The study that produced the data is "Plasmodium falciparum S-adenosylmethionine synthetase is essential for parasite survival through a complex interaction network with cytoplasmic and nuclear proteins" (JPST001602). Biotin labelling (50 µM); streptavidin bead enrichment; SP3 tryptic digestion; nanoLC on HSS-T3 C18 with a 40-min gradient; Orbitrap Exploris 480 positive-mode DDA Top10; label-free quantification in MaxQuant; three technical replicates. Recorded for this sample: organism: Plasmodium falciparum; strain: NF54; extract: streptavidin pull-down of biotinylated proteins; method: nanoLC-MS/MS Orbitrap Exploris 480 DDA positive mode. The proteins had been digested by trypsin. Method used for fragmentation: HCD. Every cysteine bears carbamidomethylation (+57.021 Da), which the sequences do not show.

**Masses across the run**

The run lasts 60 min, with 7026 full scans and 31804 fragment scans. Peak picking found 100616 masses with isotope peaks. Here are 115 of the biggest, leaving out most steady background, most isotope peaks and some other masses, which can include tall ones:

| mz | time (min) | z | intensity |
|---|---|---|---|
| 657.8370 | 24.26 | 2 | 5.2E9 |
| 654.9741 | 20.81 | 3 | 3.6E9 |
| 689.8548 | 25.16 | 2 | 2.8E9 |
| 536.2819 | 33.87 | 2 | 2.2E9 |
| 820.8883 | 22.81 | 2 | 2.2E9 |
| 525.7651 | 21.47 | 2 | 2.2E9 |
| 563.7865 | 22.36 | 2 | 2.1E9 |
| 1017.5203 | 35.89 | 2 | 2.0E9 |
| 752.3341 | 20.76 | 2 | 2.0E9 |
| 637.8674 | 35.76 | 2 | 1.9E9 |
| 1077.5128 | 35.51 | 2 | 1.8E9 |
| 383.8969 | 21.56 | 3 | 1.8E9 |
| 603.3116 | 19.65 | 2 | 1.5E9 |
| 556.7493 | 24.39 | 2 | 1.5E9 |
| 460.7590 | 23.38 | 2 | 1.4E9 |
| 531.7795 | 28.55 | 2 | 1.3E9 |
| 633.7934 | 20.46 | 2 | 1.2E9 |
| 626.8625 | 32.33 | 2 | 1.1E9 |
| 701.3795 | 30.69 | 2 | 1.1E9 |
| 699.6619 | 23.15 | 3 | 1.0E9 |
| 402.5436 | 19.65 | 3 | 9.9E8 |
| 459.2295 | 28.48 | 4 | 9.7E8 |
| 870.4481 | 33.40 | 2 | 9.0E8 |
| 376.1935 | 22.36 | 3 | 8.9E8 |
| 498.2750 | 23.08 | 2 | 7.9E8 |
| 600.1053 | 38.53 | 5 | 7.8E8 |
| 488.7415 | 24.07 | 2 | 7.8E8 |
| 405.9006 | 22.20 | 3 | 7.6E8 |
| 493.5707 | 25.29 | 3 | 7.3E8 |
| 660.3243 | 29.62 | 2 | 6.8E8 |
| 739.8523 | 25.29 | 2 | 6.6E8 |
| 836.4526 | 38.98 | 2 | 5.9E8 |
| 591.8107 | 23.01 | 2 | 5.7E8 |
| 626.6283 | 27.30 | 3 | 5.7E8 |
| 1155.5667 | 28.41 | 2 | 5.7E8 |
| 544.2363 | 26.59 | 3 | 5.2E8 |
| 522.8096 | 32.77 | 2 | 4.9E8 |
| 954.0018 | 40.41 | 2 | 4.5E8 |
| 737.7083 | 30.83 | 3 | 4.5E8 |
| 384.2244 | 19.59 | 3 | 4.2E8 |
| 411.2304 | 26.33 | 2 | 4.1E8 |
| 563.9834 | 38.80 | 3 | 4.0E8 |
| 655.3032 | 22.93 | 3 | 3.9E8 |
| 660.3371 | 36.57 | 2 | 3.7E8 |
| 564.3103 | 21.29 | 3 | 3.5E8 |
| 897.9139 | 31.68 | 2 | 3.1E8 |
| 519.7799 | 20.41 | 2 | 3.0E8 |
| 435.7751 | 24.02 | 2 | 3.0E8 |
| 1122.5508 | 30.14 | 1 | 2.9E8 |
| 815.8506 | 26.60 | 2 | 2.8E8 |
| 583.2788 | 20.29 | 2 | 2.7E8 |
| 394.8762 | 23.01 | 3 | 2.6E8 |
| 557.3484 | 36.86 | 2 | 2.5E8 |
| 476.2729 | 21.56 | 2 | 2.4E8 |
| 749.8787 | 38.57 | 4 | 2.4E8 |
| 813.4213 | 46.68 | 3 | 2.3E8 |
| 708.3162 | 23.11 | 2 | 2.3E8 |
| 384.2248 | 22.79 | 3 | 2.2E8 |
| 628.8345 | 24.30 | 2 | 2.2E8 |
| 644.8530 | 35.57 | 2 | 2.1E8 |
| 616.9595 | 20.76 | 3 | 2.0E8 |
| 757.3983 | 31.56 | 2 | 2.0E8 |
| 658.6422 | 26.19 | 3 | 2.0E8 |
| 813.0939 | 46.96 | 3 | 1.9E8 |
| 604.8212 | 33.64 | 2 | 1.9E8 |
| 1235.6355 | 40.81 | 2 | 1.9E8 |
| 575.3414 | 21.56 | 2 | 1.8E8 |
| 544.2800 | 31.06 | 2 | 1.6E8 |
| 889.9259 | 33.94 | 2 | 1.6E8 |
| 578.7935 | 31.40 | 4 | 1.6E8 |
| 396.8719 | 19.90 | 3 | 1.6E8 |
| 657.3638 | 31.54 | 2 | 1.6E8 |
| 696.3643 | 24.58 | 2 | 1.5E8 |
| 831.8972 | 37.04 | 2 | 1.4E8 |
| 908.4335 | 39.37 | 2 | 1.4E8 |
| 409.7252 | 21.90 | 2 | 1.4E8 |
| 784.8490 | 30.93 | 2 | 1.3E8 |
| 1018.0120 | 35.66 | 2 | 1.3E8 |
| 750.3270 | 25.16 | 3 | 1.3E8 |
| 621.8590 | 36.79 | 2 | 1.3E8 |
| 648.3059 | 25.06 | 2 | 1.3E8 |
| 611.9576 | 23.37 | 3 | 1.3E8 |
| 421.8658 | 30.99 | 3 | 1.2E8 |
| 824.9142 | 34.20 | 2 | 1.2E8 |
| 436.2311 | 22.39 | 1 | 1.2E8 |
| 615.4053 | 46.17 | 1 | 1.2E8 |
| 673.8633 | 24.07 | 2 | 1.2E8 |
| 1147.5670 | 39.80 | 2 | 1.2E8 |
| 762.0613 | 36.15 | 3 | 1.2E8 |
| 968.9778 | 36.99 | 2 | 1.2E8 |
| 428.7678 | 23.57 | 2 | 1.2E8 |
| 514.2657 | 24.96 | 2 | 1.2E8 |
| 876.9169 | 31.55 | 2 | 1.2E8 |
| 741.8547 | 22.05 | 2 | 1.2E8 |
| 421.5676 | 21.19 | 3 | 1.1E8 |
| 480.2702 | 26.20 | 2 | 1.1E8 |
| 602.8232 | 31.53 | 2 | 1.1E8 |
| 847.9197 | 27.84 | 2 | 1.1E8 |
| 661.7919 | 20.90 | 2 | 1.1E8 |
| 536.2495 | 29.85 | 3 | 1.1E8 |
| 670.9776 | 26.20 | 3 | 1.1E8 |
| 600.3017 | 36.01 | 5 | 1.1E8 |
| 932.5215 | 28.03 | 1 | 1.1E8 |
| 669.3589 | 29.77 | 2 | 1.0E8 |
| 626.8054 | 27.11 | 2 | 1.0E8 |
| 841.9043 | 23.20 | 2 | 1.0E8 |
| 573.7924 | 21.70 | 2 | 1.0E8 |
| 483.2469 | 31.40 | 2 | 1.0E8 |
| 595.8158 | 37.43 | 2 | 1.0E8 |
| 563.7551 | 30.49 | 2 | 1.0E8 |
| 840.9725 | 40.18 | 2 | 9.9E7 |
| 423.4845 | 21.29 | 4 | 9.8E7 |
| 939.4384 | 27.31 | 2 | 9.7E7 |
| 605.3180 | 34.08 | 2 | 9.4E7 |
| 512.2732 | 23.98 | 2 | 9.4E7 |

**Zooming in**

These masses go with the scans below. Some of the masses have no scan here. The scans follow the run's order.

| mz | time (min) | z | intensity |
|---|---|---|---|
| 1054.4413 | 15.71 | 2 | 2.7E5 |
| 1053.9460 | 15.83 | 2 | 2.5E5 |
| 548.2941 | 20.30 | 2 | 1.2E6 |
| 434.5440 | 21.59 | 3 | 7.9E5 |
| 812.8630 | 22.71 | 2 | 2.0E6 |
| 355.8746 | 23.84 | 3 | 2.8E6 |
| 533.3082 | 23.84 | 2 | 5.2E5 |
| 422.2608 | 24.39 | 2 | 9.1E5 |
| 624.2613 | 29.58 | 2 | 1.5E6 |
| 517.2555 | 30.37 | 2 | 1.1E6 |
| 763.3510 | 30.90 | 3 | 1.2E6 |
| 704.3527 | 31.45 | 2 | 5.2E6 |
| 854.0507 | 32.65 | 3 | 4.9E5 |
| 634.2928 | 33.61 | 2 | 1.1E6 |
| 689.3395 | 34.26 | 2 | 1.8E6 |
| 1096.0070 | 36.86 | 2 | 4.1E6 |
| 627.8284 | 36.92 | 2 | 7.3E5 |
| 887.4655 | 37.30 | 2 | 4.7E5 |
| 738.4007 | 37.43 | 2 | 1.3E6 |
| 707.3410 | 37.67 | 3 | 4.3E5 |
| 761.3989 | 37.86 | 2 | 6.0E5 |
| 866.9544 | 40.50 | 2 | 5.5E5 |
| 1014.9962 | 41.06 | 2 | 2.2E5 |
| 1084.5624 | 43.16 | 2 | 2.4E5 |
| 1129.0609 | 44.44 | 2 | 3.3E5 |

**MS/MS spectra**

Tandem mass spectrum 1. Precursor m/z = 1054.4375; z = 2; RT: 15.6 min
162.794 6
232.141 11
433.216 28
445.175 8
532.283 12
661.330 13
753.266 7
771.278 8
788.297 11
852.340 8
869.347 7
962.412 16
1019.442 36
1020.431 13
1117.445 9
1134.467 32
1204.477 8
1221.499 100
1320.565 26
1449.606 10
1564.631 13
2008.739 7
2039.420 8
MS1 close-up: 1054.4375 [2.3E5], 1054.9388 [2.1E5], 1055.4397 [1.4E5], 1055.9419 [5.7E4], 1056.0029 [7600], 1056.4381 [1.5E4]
Peaks accounted for: y_2 = 232.141, y_4 = 433.216, y_5 = 532.283, y_6 = 661.330, y_9 = 962.412, y_10 = 1019.442, y_11 = 1134.467, y_12 = 1221.499, y_13 = 1320.565, y_14 = 1449.606, y_15 = 1564.631, b_8 = 788.297, y_11-NH3 = 1117.445, y_12-NH3 = 1204.477, b_8-NH3 = 771.278
Proposed sequence: VSNGGEDEVSN(+0.98)GGEDEVSNGR
Chance of being right: 95%
Not ruled out: none

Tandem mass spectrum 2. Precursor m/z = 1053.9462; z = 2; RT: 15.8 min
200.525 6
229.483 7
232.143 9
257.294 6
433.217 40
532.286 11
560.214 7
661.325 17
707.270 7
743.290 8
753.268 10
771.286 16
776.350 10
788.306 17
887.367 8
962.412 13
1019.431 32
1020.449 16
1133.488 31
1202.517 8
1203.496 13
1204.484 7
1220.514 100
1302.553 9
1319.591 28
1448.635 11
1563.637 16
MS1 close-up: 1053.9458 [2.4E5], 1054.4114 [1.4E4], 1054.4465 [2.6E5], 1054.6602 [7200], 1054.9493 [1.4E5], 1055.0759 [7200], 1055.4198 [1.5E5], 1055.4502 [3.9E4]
Against scan 1, this peptide measures about 0.98 Da lighter. Shared peaks include that scan's b_8, y_2, y_4, y_5, y_6, y_9 and y_10. Shifted by that mass: scan 1's y_11 to 1133.488, y_12 to 1220.514, y_13 to 1319.591, y_14 to 1448.635, y_15 to 1563.637.
Peaks accounted for: y_2 = 232.143, y_4 = 433.217, y_5 = 532.286, y_6 = 661.325, y_7 = 776.350, y_9 = 962.412, y_10 = 1019.431, y_11 = 1133.488, y_12 = 1220.514, y_13 = 1319.591, y_14 = 1448.635, y_15 = 1563.637, b_8 = 788.306, b_9 = 887.367, y_12-H2O = 1202.517, y_12-NH3 = 1203.496, y_13-NH3 = 1302.553, b_8-NH3 = 771.286
Proposed sequence: VSNGGEDEVSNGGEDEVSNGR
Chance of being right: 99%
Not ruled out: none

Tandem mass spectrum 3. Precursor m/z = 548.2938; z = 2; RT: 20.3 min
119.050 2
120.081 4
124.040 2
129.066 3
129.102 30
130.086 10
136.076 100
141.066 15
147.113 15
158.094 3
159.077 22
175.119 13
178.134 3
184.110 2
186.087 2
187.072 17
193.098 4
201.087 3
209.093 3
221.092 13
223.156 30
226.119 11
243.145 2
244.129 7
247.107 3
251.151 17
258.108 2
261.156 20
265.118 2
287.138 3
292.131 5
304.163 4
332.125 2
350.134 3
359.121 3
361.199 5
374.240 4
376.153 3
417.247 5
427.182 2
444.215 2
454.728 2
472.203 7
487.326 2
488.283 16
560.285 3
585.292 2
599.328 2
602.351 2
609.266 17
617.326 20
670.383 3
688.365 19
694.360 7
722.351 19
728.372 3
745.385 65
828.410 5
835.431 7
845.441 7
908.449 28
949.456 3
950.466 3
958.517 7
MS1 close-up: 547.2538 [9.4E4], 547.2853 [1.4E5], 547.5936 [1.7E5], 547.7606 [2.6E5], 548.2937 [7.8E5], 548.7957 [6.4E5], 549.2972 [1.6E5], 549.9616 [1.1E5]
Peaks accounted for: y_1 = 147.113, y_2 = 261.156, y_3 = 374.240, y_4 = 487.326, y_5 = 602.351, y_7 = 845.441, y_8 = 958.517, b_2 = 251.151, b_5 = 609.266, b_6 = 722.351, b_7 = 835.431, y_1-H2O = 129.102, y_1-NH3 = 130.086, y_2-H2O = 243.145, y_2-NH3 = 244.129, y_7-NH3 = 828.410, b_3-H2O = 361.199, a_2 = 223.156, int(QDD) = 359.121, int(IQDD) = 472.203
Proposed sequence: HIQDDILNK
Chance of being right: 99%
Not ruled out: none

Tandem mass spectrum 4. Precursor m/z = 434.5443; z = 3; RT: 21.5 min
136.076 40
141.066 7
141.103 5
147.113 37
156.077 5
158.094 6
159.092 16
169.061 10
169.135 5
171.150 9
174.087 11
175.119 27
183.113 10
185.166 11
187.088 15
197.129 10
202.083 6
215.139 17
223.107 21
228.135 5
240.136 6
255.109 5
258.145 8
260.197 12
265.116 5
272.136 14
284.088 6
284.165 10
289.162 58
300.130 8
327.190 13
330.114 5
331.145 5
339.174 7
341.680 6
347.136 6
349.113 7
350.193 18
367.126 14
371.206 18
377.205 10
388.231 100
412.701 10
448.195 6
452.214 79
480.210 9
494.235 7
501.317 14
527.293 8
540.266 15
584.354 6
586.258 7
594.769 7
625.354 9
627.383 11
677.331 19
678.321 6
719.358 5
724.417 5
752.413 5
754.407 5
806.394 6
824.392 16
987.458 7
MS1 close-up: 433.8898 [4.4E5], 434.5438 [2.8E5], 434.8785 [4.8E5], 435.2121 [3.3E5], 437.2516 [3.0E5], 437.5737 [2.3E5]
Peaks accounted for: y_1 = 147.113, y_3 = 377.205, y_4 = 540.266, y_5 = 677.331, y_6 = 824.392, y_6 2+ = 412.701, y_7 = 987.458, y_7 2+ = 494.235, y_9 2+ = 594.769, b_2 = 228.135, y_2-H2O = 258.145, y_6-H2O = 806.394, y_9-NH3 2+ = 586.258, Imm-Y = 136.076
Proposed sequence: INSYFHYTEK
Chance of being right: 99%
Not ruled out: none

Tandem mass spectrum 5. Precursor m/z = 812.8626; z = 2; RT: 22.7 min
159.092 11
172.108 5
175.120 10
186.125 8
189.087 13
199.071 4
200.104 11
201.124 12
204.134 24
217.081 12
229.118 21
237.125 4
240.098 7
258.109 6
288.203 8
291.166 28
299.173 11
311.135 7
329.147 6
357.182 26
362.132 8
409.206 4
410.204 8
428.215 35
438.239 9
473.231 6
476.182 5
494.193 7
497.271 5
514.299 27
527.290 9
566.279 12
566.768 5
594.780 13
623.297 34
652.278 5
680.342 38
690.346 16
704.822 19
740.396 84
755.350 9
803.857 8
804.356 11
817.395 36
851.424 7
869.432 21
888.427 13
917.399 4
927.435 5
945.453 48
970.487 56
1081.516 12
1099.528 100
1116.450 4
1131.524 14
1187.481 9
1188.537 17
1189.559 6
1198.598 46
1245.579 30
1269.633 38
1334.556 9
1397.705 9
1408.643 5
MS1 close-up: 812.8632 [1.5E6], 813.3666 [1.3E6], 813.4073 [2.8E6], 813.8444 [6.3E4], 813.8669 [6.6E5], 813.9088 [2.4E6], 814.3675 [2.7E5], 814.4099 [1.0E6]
Peaks accounted for: -
Proposed sequence: unidentified

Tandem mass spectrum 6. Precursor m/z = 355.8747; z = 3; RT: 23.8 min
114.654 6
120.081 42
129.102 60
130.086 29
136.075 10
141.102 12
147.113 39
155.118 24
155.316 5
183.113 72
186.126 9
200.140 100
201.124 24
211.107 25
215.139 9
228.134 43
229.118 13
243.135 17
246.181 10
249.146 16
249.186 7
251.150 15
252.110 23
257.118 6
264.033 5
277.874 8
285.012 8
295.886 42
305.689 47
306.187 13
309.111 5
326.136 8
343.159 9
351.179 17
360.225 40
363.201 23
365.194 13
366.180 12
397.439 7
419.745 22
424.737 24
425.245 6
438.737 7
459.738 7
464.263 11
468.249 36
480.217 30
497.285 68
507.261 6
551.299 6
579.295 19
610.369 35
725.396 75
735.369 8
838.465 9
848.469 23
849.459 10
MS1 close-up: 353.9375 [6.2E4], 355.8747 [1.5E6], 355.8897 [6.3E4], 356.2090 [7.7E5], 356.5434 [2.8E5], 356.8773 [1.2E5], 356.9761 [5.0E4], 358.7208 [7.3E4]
Peaks accounted for: y_1 = 147.113, y_2 = 246.181, y_3 = 360.225, y_4 = 497.285, y_4 2+ = 249.146, y_5 = 610.369, y_5 2+ = 305.689, y_6 = 725.396, y_6 2+ = 363.201, y_7 2+ = 419.745, b_2 = 228.134, y_1-H2O = 129.102, y_1-NH3 = 130.086, y_8-NH3 2+ = 468.249, b_2-NH3 = 211.107, a_2 = 200.140, int(LD-CO) = 201.124, int(LD) = 229.118, int(IH) = 251.150, int(HN) = 252.110, int(NLD) = 343.159, int(HNV) = 351.179, int(IHN) = 365.194, int(DIH) = 366.180, int(IHNV) = 464.263
Proposed sequence: LNLDIHNVK
Chance of being right: 99%
Not ruled out: none

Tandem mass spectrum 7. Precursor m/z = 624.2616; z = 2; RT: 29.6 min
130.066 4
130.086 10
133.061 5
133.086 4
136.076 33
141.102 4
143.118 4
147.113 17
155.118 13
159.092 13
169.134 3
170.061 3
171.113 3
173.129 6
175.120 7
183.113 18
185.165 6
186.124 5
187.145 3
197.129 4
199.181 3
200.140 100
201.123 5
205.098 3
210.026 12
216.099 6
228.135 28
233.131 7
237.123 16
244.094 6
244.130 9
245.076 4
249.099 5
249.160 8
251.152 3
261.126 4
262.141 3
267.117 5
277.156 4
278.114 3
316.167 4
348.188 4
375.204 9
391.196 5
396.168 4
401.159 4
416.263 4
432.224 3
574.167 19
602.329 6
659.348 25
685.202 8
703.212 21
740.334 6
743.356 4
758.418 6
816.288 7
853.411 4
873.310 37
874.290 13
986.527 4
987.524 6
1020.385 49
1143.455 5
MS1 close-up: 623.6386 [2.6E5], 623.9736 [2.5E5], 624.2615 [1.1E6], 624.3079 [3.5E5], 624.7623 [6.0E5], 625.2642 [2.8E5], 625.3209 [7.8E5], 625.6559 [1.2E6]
Peaks accounted for: y_1 = 147.113, y_3 = 375.204, y_4 = 432.224, y_7 2+ = 396.168, y_9 = 1020.385, b_2 = 228.135, b_7 = 816.288, b_8 = 873.310, y_1-NH3 = 130.086, y_2-NH3 = 244.130, a_2 = 200.140, int(DE) = 245.076
Proposed sequence: LNDNDDEGNNK
Chance of being right: 35%
Not ruled out: anything else, 65%

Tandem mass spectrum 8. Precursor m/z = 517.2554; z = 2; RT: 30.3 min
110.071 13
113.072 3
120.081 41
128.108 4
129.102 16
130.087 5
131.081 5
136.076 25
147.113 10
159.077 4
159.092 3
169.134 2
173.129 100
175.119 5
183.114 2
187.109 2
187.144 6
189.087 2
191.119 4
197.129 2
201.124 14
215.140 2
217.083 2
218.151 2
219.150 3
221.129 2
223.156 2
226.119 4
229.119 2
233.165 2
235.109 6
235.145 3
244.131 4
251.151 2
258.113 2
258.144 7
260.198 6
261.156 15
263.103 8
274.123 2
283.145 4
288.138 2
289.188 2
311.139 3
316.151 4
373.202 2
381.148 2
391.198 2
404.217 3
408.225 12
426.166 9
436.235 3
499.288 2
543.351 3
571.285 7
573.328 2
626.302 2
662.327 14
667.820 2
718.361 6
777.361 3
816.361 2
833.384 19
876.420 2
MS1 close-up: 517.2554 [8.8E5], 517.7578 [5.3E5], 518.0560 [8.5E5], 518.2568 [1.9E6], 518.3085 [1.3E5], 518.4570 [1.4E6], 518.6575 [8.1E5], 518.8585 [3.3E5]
Peaks accounted for: y_1 = 147.113, y_2 = 261.156, y_3 = 408.225, y_4 = 571.285, y_5 = 718.361, y_6 = 833.384, b_2 = 201.124, b_3 = 316.151, y_1-H2O = 129.102, y_1-NH3 = 130.087, y_2-NH3 = 244.131, y_3-NH3 = 391.198, y_6-NH3 = 816.361, b_2-H2O = 183.114, a_2 = 173.129, int(ID) = 229.119, int(DF-CO) = 235.109, int(DF) = 263.103, int(FY-CO) = 283.145, int(FY) = 311.139, int(DFY) = 426.166, Imm-F = 120.081, Imm-Y = 136.076
Proposed sequence: SIDFYFNK
Chance of being right: 99%
Not ruled out: none

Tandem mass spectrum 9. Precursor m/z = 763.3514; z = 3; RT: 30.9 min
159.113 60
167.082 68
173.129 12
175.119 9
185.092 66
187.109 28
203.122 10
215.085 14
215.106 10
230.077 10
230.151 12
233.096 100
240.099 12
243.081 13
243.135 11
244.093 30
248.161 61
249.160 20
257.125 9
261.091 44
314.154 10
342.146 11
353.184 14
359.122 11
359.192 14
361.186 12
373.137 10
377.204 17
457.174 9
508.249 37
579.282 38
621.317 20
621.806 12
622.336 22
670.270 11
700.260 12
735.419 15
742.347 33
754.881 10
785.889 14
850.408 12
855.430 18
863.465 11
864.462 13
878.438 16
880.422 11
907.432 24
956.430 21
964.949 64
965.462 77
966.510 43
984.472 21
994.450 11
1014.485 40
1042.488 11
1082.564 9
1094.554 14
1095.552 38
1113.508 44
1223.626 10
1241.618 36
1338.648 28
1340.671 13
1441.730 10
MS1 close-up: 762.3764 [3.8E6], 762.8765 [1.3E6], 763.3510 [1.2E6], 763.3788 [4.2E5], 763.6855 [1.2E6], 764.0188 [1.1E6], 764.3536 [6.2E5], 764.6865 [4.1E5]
Peaks accounted for: y_2 = 248.161, y_3 = 377.204, y_4 = 508.249, y_5 = 579.282, y_6 = 742.347, y_7 = 855.430, y_8 = 984.472, y_9 = 1113.508, y_10 = 1241.618, y_11 = 1340.671, y_12 = 1441.730, y_13 2+ = 785.889, y_14 2+ = 850.408, y_15 2+ = 907.432, y_16 2+ = 964.949, y_17 2+ = 1014.485, b_2 = 261.091, b_16 2+ = 956.430, y_2-H2O = 230.151, y_3-H2O = 359.192, b_2-H2O = 243.081, b_3-H2O = 342.146, b_4-H2O = 457.174, b_6-H2O = 700.260, a_2 = 233.096, int(DN) = 230.077, int(EL) = 243.135, int(NE) = 244.093, int(DNE) = 359.122, int(NEE) = 373.137
Proposed sequence: EMVDNEETVKEELYAMETK
Chance of being right: 99%
Not ruled out: none

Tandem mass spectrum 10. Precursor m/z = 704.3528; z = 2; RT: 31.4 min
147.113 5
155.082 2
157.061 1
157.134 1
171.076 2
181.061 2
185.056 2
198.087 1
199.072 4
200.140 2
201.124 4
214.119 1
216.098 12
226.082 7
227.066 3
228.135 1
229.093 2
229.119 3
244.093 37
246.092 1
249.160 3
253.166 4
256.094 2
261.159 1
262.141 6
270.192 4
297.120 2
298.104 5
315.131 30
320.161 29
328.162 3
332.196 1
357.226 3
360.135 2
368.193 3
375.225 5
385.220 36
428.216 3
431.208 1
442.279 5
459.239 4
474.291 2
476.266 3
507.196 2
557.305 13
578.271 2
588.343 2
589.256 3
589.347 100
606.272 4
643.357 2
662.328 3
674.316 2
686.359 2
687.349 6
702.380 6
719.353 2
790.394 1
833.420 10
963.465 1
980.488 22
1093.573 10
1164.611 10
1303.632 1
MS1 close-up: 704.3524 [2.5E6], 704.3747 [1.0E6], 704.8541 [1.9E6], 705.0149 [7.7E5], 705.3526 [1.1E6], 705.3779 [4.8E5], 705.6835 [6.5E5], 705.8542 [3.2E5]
Peaks accounted for: y_1 = 147.113, y_2 = 262.141, y_3 = 375.225, y_4 = 474.291, y_5 = 588.343, y_6 = 702.380, y_7 = 833.420, y_8 = 980.488, y_9 = 1093.573, y_10 = 1164.611, b_2 = 244.093, b_3 = 315.131, b_4 = 428.216, y_8-NH3 = 963.465, b_2-H2O = 226.082, b_2-NH3 = 227.066, b_3-H2O = 297.120, b_3-NH3 = 298.104, a_2 = 216.098, int(NNV) = 328.162, int(ALF) = 332.196, int(MNN) = 360.135
Proposed sequence: NEALFMNNVIDK
Chance of being right: 99%
Not ruled out: none

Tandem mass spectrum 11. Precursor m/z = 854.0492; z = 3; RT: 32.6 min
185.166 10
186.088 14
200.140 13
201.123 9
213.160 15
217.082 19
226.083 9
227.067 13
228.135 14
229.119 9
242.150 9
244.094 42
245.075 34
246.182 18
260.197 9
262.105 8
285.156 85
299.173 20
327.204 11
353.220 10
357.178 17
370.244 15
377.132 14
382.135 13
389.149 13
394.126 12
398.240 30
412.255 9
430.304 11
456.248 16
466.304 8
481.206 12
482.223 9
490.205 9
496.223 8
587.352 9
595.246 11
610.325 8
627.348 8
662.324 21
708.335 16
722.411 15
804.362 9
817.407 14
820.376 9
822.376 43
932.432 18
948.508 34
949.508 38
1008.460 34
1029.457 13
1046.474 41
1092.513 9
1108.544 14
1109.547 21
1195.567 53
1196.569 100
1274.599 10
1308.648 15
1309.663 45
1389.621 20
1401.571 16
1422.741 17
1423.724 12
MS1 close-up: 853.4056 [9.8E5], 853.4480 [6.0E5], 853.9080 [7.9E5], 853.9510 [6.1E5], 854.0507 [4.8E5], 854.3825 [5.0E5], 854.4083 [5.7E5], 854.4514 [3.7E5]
Peaks accounted for: y_2 = 246.182, y_5 = 587.352, y_7 = 817.407, y_8 = 932.432, y_9 = 1046.474, y_11 = 1274.599, y_12 = 1389.621, b_2 = 245.075, b_3 = 382.135, b_4 = 481.206, b_5 = 595.246, b_6 = 708.335, b_7 = 822.376, b_8 = 1008.460, b_11 = 1401.571, y_9-NH3 = 1029.457, b_2-H2O = 227.067, b_7-H2O = 804.362, b_8-NH3 2+ = 496.223, a_2 = 217.082, int(VNL) = 327.204, int(YDD) = 394.126
Proposed sequence: EDHVNLNWYDDLNDDDNNIVK
Chance of being right: 99%
Not ruled out: none
Looks chimeric with: VGQLISCPEYEGLIK/2 at m/z 853.45, with y_2 = 260.197, b_3 = 285.156, b_4 = 398.240, y_4 = 430.304, y_6 = 722.411, y_8 = 948.508, y_9 = 1108.544, y_10 = 1195.567, y_11 = 1308.648

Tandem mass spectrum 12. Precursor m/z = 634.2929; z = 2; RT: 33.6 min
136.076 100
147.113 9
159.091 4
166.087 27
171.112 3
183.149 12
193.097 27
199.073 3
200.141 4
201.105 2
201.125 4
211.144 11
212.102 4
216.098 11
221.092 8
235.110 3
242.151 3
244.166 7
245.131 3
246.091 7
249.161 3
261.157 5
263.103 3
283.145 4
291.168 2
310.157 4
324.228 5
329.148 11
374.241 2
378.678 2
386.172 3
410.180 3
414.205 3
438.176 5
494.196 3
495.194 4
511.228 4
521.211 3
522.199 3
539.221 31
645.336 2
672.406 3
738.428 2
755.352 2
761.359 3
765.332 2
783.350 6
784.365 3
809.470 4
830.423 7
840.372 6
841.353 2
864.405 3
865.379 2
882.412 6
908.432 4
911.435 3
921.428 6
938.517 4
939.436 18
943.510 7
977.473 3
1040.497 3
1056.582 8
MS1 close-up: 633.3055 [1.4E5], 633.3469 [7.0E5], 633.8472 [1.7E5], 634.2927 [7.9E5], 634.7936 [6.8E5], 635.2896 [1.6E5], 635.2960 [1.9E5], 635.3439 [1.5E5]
Peaks accounted for: y_1 = 166.087, y_2 = 329.148, y_3 = 386.172, y_7 = 830.423, b_4 = 438.176, b_5 = 539.221, b_7 = 783.350, b_8 = 882.412, b_9 = 939.436, b_5-H2O = 521.211, b_5-NH3 = 522.199, b_7-H2O = 765.332, b_8-H2O = 864.405, b_8-NH3 = 865.379, b_9-H2O = 921.428, a_4 = 410.180, a_5 = 511.228, a_7 = 755.352, a_9 = 911.435, int(GY-CO) = 193.097, int(GY) = 221.092, int(PF) = 245.131, Imm-Y = 136.076
Proposed sequence: GENHTPFVGYF
Chance of being right: 99%
Not ruled out: none

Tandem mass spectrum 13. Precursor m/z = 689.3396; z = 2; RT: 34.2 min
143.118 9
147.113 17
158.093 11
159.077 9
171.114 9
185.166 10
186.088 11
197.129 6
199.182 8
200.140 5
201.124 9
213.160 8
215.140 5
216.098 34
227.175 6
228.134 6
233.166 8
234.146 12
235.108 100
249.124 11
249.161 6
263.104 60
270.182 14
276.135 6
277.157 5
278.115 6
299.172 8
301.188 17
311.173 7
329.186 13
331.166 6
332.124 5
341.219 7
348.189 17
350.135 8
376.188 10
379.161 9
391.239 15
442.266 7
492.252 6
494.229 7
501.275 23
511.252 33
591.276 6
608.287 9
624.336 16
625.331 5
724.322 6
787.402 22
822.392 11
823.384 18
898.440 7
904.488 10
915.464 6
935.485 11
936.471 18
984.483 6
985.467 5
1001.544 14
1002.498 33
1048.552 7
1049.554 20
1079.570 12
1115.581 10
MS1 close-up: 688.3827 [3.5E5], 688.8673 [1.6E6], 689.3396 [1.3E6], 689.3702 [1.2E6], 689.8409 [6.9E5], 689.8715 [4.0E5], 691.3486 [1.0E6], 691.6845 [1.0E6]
Peaks accounted for: y_1 = 147.113, y_2 = 234.146, y_3 = 348.189, y_4 = 511.252, y_5 = 624.336, y_6 = 787.402, y_7 = 915.464, y_8 = 1002.498, y_9 = 1115.581, b_2 = 263.104, b_3 = 376.188, b_5 = 591.276, y_3-NH3 = 331.166, y_4-NH3 = 494.229, y_7-NH3 = 898.440, y_8-H2O = 984.483, y_8-NH3 = 985.467, a_2 = 235.108, int(LS) = 201.124, int(YI-CO) = 249.161, int(YI) = 277.157, int(YN) = 278.115, int(SQY) = 379.161
Proposed sequence: DFLSQYIYNSK
Chance of being right: 99%
Not ruled out: none
Looks chimeric with: TGGILIVDGCPFK/2 at m/z 688.87, with b_2 = 159.077, b_3 = 216.098, b_4 = 329.186, b_5 = 442.266, y_5 = 608.287, y_9 = 1048.552

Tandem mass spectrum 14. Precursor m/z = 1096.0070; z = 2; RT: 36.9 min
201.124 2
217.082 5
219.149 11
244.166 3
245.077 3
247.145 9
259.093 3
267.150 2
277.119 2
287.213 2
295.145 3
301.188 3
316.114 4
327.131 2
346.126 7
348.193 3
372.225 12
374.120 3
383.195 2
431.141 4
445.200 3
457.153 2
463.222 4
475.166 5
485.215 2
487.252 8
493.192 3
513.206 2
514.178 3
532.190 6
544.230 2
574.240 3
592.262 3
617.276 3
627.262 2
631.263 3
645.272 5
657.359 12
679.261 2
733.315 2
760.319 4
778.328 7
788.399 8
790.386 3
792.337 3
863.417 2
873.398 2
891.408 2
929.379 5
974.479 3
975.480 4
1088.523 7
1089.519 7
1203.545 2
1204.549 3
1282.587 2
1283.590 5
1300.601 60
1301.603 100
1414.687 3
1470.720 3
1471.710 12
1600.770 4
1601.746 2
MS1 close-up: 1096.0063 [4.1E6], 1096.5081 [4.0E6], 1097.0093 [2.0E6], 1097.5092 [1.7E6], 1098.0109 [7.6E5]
Peaks accounted for: y_2 = 244.166, y_3 = 301.188, y_4 = 372.225, y_5 = 487.252, y_7 = 657.359, y_8 = 788.399, y_9 = 974.479, y_10 = 1088.523, y_11 = 1203.545, y_12 = 1300.601, y_14 = 1470.720, b_2 = 247.145, b_3 = 348.193, b_4 = 463.222, b_5 = 592.262, b_7 = 778.328, b_8 = 891.408, y_12-H2O = 1282.587, b_7-H2O = 760.319, b_8-H2O = 873.398, a_2 = 219.149, a_8 = 863.417, int(VT) = 201.124, int(TD) = 217.082, int(DE) = 245.077, int(EE) = 259.093, int(EEG) = 316.114, int(PDN) = 327.131, int(TDE) = 346.126, int(DEE) = 374.120, int(GIPD) = 383.195, int(DEEG) = 431.141, int(TDEE) = 475.166, y_10 13C = 1089.519, y_11 13C = 1204.549
Proposed sequence: FVTDEEGIPDNWMGLDAGPK
Chance of being right: 99%
Not ruled out: none

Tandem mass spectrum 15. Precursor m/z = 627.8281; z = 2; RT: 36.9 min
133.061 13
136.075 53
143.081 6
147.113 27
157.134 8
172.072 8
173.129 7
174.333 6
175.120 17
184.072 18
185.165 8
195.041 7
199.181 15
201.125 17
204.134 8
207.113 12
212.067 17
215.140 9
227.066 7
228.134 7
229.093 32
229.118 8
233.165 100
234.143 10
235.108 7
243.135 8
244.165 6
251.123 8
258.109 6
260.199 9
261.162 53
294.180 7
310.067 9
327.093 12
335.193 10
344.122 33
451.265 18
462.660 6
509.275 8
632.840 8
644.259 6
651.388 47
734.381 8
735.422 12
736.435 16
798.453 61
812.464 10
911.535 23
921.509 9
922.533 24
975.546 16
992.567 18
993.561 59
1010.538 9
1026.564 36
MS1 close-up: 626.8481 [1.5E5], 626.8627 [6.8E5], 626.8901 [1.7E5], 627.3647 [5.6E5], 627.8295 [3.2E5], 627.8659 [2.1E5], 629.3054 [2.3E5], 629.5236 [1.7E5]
Peaks accounted for: y_1 = 175.120, y_3 = 451.265, y_5 = 651.388, y_6 = 798.453, y_7 = 911.535, y_8 = 1026.564, b_2 = 229.093, b_3 = 344.122, b_2-NH3 = 212.067, b_3-NH3 = 327.093, Imm-Y = 136.075
Proposed sequence: NNDLFSIYLR
Chance of being right: 99%
Not ruled out: none

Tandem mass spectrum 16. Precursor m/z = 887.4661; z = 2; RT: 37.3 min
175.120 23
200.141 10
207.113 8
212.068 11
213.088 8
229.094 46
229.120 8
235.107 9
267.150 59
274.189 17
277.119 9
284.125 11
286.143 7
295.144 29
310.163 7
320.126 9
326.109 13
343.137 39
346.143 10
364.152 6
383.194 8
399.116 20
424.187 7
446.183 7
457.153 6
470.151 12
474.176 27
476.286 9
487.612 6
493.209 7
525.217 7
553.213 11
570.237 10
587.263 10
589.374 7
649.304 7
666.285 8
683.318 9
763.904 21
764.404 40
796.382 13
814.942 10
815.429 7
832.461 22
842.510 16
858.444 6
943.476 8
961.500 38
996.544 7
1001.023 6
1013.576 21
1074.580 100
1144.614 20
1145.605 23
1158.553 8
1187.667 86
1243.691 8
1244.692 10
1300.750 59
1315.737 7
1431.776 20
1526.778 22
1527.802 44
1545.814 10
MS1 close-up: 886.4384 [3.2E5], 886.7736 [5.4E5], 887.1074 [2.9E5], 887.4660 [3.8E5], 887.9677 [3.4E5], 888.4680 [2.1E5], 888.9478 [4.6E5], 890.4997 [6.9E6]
Peaks accounted for: y_1 = 175.120, y_4 = 476.286, y_5 = 589.374, y_7 = 832.461, y_8 = 961.500, y_9 = 1074.580, y_10 = 1187.667, y_11 = 1300.750, y_12 = 1431.776, y_13 = 1545.814, b_2 = 229.094, b_3 = 343.137, b_4 = 474.176, b_5 = 587.263, y_7-NH3 = 815.429, y_8-H2O = 943.476, y_13-H2O = 1527.802, y_13-H2O 2+ = 764.404, b_2-NH3 = 212.068, b_3-NH3 = 326.109, b_4-NH3 = 457.153, b_5-NH3 = 570.237, b_6-NH3 = 683.318, a_4 = 446.183
Proposed sequence: NNNMLIIENEISTIR
Chance of being right: 99%
Not ruled out: none

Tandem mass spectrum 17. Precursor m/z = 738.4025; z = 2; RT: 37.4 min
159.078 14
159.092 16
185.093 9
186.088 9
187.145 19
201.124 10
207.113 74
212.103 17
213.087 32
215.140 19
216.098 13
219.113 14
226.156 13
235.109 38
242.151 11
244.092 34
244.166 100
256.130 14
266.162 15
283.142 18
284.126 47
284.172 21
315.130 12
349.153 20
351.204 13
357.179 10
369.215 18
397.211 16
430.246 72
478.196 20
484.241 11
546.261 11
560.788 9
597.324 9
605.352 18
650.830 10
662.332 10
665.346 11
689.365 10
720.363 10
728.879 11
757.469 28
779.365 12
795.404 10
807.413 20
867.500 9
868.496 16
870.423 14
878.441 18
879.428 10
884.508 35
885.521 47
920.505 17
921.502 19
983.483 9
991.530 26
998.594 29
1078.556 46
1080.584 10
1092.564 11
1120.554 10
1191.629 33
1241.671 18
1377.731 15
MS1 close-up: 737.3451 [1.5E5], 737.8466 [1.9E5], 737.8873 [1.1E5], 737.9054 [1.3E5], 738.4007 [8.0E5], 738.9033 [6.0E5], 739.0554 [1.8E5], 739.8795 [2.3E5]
Peaks accounted for: y_2 = 244.166, y_3 = 430.246, y_6 = 757.469, y_7 = 885.521, y_8 = 998.594, y_10 = 1241.671, b_2 = 235.109, b_3 = 349.153, b_4 = 478.196, y_2-H2O = 226.156, y_7-H2O = 867.500, y_7-NH3 = 868.496, a_2 = 207.113, int(ANE) = 315.130, int(NEL) = 357.179, Imm-W = 159.092
Proposed sequence: YANELQTLIWPK
Chance of being right: 99%
Not ruled out: none

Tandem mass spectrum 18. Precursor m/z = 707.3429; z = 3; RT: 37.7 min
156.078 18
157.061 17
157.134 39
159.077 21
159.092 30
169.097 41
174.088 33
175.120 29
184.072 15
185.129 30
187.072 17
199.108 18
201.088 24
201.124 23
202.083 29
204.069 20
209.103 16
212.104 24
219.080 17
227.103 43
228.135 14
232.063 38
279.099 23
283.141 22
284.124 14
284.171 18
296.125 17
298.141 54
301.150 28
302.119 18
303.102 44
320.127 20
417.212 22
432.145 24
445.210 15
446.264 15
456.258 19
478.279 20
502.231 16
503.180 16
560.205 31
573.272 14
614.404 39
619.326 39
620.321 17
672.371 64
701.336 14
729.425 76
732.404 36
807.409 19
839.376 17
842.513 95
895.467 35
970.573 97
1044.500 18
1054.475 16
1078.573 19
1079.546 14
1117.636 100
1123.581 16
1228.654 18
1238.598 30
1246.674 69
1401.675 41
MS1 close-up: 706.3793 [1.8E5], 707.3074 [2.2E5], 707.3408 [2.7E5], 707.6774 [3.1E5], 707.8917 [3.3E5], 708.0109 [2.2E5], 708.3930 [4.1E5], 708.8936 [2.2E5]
Peaks accounted for: y_2 = 284.171, y_4 = 456.258, y_5 = 619.326, y_6 = 732.404, y_7 = 895.467, y_9 = 1123.581, y_10 = 1238.598, y_11 = 1401.675, y_11 2+ = 701.336, b_2 = 202.083, b_3 = 301.150, b_2-H2O = 184.072, b_3-H2O = 283.141, b_3-NH3 = 284.124, a_2 = 174.088, int(TSM-H2O) = 302.119, int(TSM) = 320.127
Proposed sequence: NSVTSMVYDDIYLYTAHK
Chance of being right: 99%
Not ruled out: none
Looks chimeric with: APEFQIDLNIVR/2 at m/z 707.89, with b_2 = 169.097, y_1 = 175.120, b_3 = 298.141, b_4 = 445.210, y_6 = 729.425, y_7 = 842.513, y_8 = 970.573, y_9 = 1117.636, y_10 = 1246.674

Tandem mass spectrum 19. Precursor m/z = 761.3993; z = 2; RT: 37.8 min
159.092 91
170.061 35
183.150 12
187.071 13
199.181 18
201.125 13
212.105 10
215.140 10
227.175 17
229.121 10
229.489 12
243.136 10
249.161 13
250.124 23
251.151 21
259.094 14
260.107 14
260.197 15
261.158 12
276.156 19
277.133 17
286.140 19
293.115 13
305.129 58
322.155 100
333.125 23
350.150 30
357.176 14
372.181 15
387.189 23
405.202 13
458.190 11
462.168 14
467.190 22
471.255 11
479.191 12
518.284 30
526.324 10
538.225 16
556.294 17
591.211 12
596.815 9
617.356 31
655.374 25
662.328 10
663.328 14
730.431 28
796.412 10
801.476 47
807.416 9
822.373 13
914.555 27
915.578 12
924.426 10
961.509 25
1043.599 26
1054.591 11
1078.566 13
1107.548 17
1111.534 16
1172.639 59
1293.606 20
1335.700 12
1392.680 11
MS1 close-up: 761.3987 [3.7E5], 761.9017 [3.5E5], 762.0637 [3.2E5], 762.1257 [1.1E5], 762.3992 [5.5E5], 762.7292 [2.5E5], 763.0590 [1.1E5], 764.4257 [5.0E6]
Peaks accounted for: y_2 = 276.156, y_3 = 405.202, y_4 = 518.284, y_5 = 617.356, y_6 = 730.431, y_7 = 801.476, y_8 = 914.555, y_9 = 1043.599, y_10 = 1172.639, y_11 = 1335.700, b_2 = 350.150, b_3 = 479.191, y_3-H2O = 387.189, a_2 = 322.155, int(EI-CO) = 215.140, int(EI) = 243.136, int(EE) = 259.094, int(YE) = 293.115, Imm-W = 159.092
Proposed sequence: WYEEIAIVIEEK
Chance of being right: 99%
Not ruled out: none

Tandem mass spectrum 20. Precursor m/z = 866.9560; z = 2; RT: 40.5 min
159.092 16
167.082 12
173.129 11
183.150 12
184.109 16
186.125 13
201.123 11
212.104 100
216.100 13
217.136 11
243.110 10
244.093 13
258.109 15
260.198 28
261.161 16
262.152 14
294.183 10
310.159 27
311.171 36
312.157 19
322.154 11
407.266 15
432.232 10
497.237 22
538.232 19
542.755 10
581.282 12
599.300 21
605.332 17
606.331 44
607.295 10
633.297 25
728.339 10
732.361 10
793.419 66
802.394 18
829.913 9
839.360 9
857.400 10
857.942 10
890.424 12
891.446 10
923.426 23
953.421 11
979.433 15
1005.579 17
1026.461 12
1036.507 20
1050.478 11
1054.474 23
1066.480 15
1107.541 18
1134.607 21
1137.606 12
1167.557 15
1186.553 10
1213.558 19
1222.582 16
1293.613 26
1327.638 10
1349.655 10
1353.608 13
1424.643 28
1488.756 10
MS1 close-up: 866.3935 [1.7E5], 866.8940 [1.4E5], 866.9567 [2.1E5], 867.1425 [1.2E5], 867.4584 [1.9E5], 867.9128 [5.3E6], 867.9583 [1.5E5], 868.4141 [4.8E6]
Peaks accounted for: y_2 = 260.198, y_3 = 407.266, y_8 = 1005.579, y_9 = 1134.607, y_10 = 1488.756, y_11 2+ = 793.419, b_3 = 599.300, b_4 = 728.339, b_5 = 857.400, b_7 2+ = 542.755, b_8 = 1213.558, b_3-H2O = 581.282, b_5-H2O = 839.360, a_2 = 217.136, precursor-H2O 2+ = 857.942
Proposed sequence: FPK(+226.08)EEINELFLK
Chance of being right: 85%
Not ruled out: anything else, 15%

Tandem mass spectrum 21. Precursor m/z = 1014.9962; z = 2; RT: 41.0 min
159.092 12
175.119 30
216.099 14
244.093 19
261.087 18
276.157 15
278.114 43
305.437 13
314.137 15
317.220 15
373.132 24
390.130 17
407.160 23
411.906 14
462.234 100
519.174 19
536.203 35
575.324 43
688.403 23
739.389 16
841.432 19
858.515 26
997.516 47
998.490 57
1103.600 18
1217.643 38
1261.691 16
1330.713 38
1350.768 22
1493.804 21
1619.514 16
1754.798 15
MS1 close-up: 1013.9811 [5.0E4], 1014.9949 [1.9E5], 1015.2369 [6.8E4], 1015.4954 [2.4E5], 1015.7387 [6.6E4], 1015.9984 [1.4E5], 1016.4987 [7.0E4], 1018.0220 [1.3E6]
Peaks accounted for: y_2 = 276.157, y_3 = 462.234, y_4 = 575.324, y_5 = 688.403, y_7 = 858.515, y_9 = 1103.600, y_10 = 1217.643, y_11 = 1330.713, y_12 = 1493.804, b_2 = 278.114, b_3 = 407.160, b_4 = 536.203, b_2-NH3 = 261.087, b_3-NH3 = 390.130, b_4-NH3 = 519.174, int(NE-CO) = 216.099, int(NE) = 244.093, Imm-W = 159.092
Proposed sequence: YNEEYLNNMGLLIWEK
Chance of being right: 99%
Not ruled out: none

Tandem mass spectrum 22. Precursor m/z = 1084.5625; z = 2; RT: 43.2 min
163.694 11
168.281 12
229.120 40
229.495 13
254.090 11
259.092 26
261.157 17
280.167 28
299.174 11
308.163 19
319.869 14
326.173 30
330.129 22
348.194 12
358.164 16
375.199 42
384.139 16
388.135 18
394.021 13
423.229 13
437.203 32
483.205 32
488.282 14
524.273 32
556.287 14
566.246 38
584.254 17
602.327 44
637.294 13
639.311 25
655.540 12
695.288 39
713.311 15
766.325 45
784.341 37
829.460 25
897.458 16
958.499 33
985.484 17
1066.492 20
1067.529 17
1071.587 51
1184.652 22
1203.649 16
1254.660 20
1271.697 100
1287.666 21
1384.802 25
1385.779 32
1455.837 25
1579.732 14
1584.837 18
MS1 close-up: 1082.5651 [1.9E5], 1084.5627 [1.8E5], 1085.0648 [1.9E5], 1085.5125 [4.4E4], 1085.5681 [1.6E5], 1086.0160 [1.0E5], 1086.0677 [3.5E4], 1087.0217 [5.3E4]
Peaks accounted for: y_2 = 261.157, y_3 = 375.199, y_4 = 488.282, y_5 = 602.327, y_7 = 829.460, y_8 = 958.499, y_9 = 1071.587, y_10 = 1184.652, y_11 = 1271.697, y_12 = 1384.802, y_13 = 1455.837, y_14 = 1584.837, b_3 = 326.173, b_5 = 584.254, b_6 = 713.311, b_7 = 784.341, y_11-NH3 = 1254.660, b_3-H2O = 308.163, b_4-H2O = 437.203, b_5-H2O = 566.246, b_6-H2O = 695.288, b_7-H2O = 766.325, int(VE) = 229.120, int(EE) = 259.092, int(EEA) = 330.129, int(VEE) = 358.164, int(EEE) = 388.135
Proposed sequence: EPVEEEAISIIENININNK
Chance of being right: 99%
Not ruled out: none

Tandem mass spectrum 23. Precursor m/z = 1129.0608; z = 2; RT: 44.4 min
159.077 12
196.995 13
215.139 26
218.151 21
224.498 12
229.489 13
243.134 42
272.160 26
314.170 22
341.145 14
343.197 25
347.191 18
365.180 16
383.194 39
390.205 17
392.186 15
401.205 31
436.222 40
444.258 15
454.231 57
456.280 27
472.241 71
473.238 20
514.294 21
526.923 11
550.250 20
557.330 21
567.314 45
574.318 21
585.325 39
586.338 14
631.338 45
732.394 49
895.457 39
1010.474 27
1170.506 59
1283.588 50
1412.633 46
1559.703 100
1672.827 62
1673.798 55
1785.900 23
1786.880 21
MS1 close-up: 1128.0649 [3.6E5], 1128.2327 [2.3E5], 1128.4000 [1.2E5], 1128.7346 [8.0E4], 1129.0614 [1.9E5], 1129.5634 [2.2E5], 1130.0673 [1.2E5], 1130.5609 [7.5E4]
Peaks accounted for: y_2 = 218.151, y_3 = 347.191, y_5 = 574.318, y_6 = 631.338, y_7 = 732.394, y_8 = 895.457, y_9 = 1010.474, y_10 = 1170.506, y_11 = 1283.588, y_12 = 1412.633, y_13 = 1559.703, y_15 = 1785.900, b_2 = 243.134, b_3 = 314.170, b_4 = 401.205, b_5 = 472.241, b_6 = 585.325, b_4-H2O = 383.194, b_5-H2O = 454.231, b_6-H2O = 567.314, a_2 = 215.139, a_6 = 557.330, int(AS) = 159.077, int(LAS) = 272.160, int(LASA) = 343.197
Proposed sequence: ELASAIIFEICDYTGNIEAK
Chance of being right: 99%
Not ruled out: none

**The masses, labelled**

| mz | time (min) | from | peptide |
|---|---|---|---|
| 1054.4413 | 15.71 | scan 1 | VSNGGEDEVSN(+0.98)GGEDEVSNGR |
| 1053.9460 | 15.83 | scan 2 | VSNGGEDEVSNGGEDEVSNGR |
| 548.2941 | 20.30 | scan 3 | HIQDDILNK |
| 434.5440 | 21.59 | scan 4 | INSYFHYTEK |
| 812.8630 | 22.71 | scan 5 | unknown |
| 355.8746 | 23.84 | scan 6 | LNLDIHNVK |
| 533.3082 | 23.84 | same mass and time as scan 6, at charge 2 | LNLDIHNVK |
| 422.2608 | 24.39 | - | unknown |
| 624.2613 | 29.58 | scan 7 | LNDNDDEGNNK (only a guess) |
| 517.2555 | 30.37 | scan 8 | SIDFYFNK |
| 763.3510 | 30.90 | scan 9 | EMVDNEETVKEELYAMETK |
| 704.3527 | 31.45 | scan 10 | NEALFMNNVIDK |
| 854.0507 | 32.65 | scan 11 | EDHVNLNWYDDLNDDDNNIVK |
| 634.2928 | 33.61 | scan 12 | GENHTPFVGYF |
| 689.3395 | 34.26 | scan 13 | DFLSQYIYNSK |
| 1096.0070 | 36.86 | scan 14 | FVTDEEGIPDNWMGLDAGPK |
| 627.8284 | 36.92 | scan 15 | NNDLFSIYLR |
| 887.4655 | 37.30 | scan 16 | NNNMLIIENEISTIR |
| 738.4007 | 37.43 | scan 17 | YANELQTLIWPK |
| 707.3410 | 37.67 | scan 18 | NSVTSMVYDDIYLYTAHK |
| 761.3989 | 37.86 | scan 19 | WYEEIAIVIEEK |
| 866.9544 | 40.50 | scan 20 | FPK(+226.08)EEINELFLK |
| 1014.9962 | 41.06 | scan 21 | YNEEYLNNMGLLIWEK |
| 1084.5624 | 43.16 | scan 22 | EPVEEEAISIIENININNK |
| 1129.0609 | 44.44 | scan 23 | ELASAIIFEICDYTGNIEAK |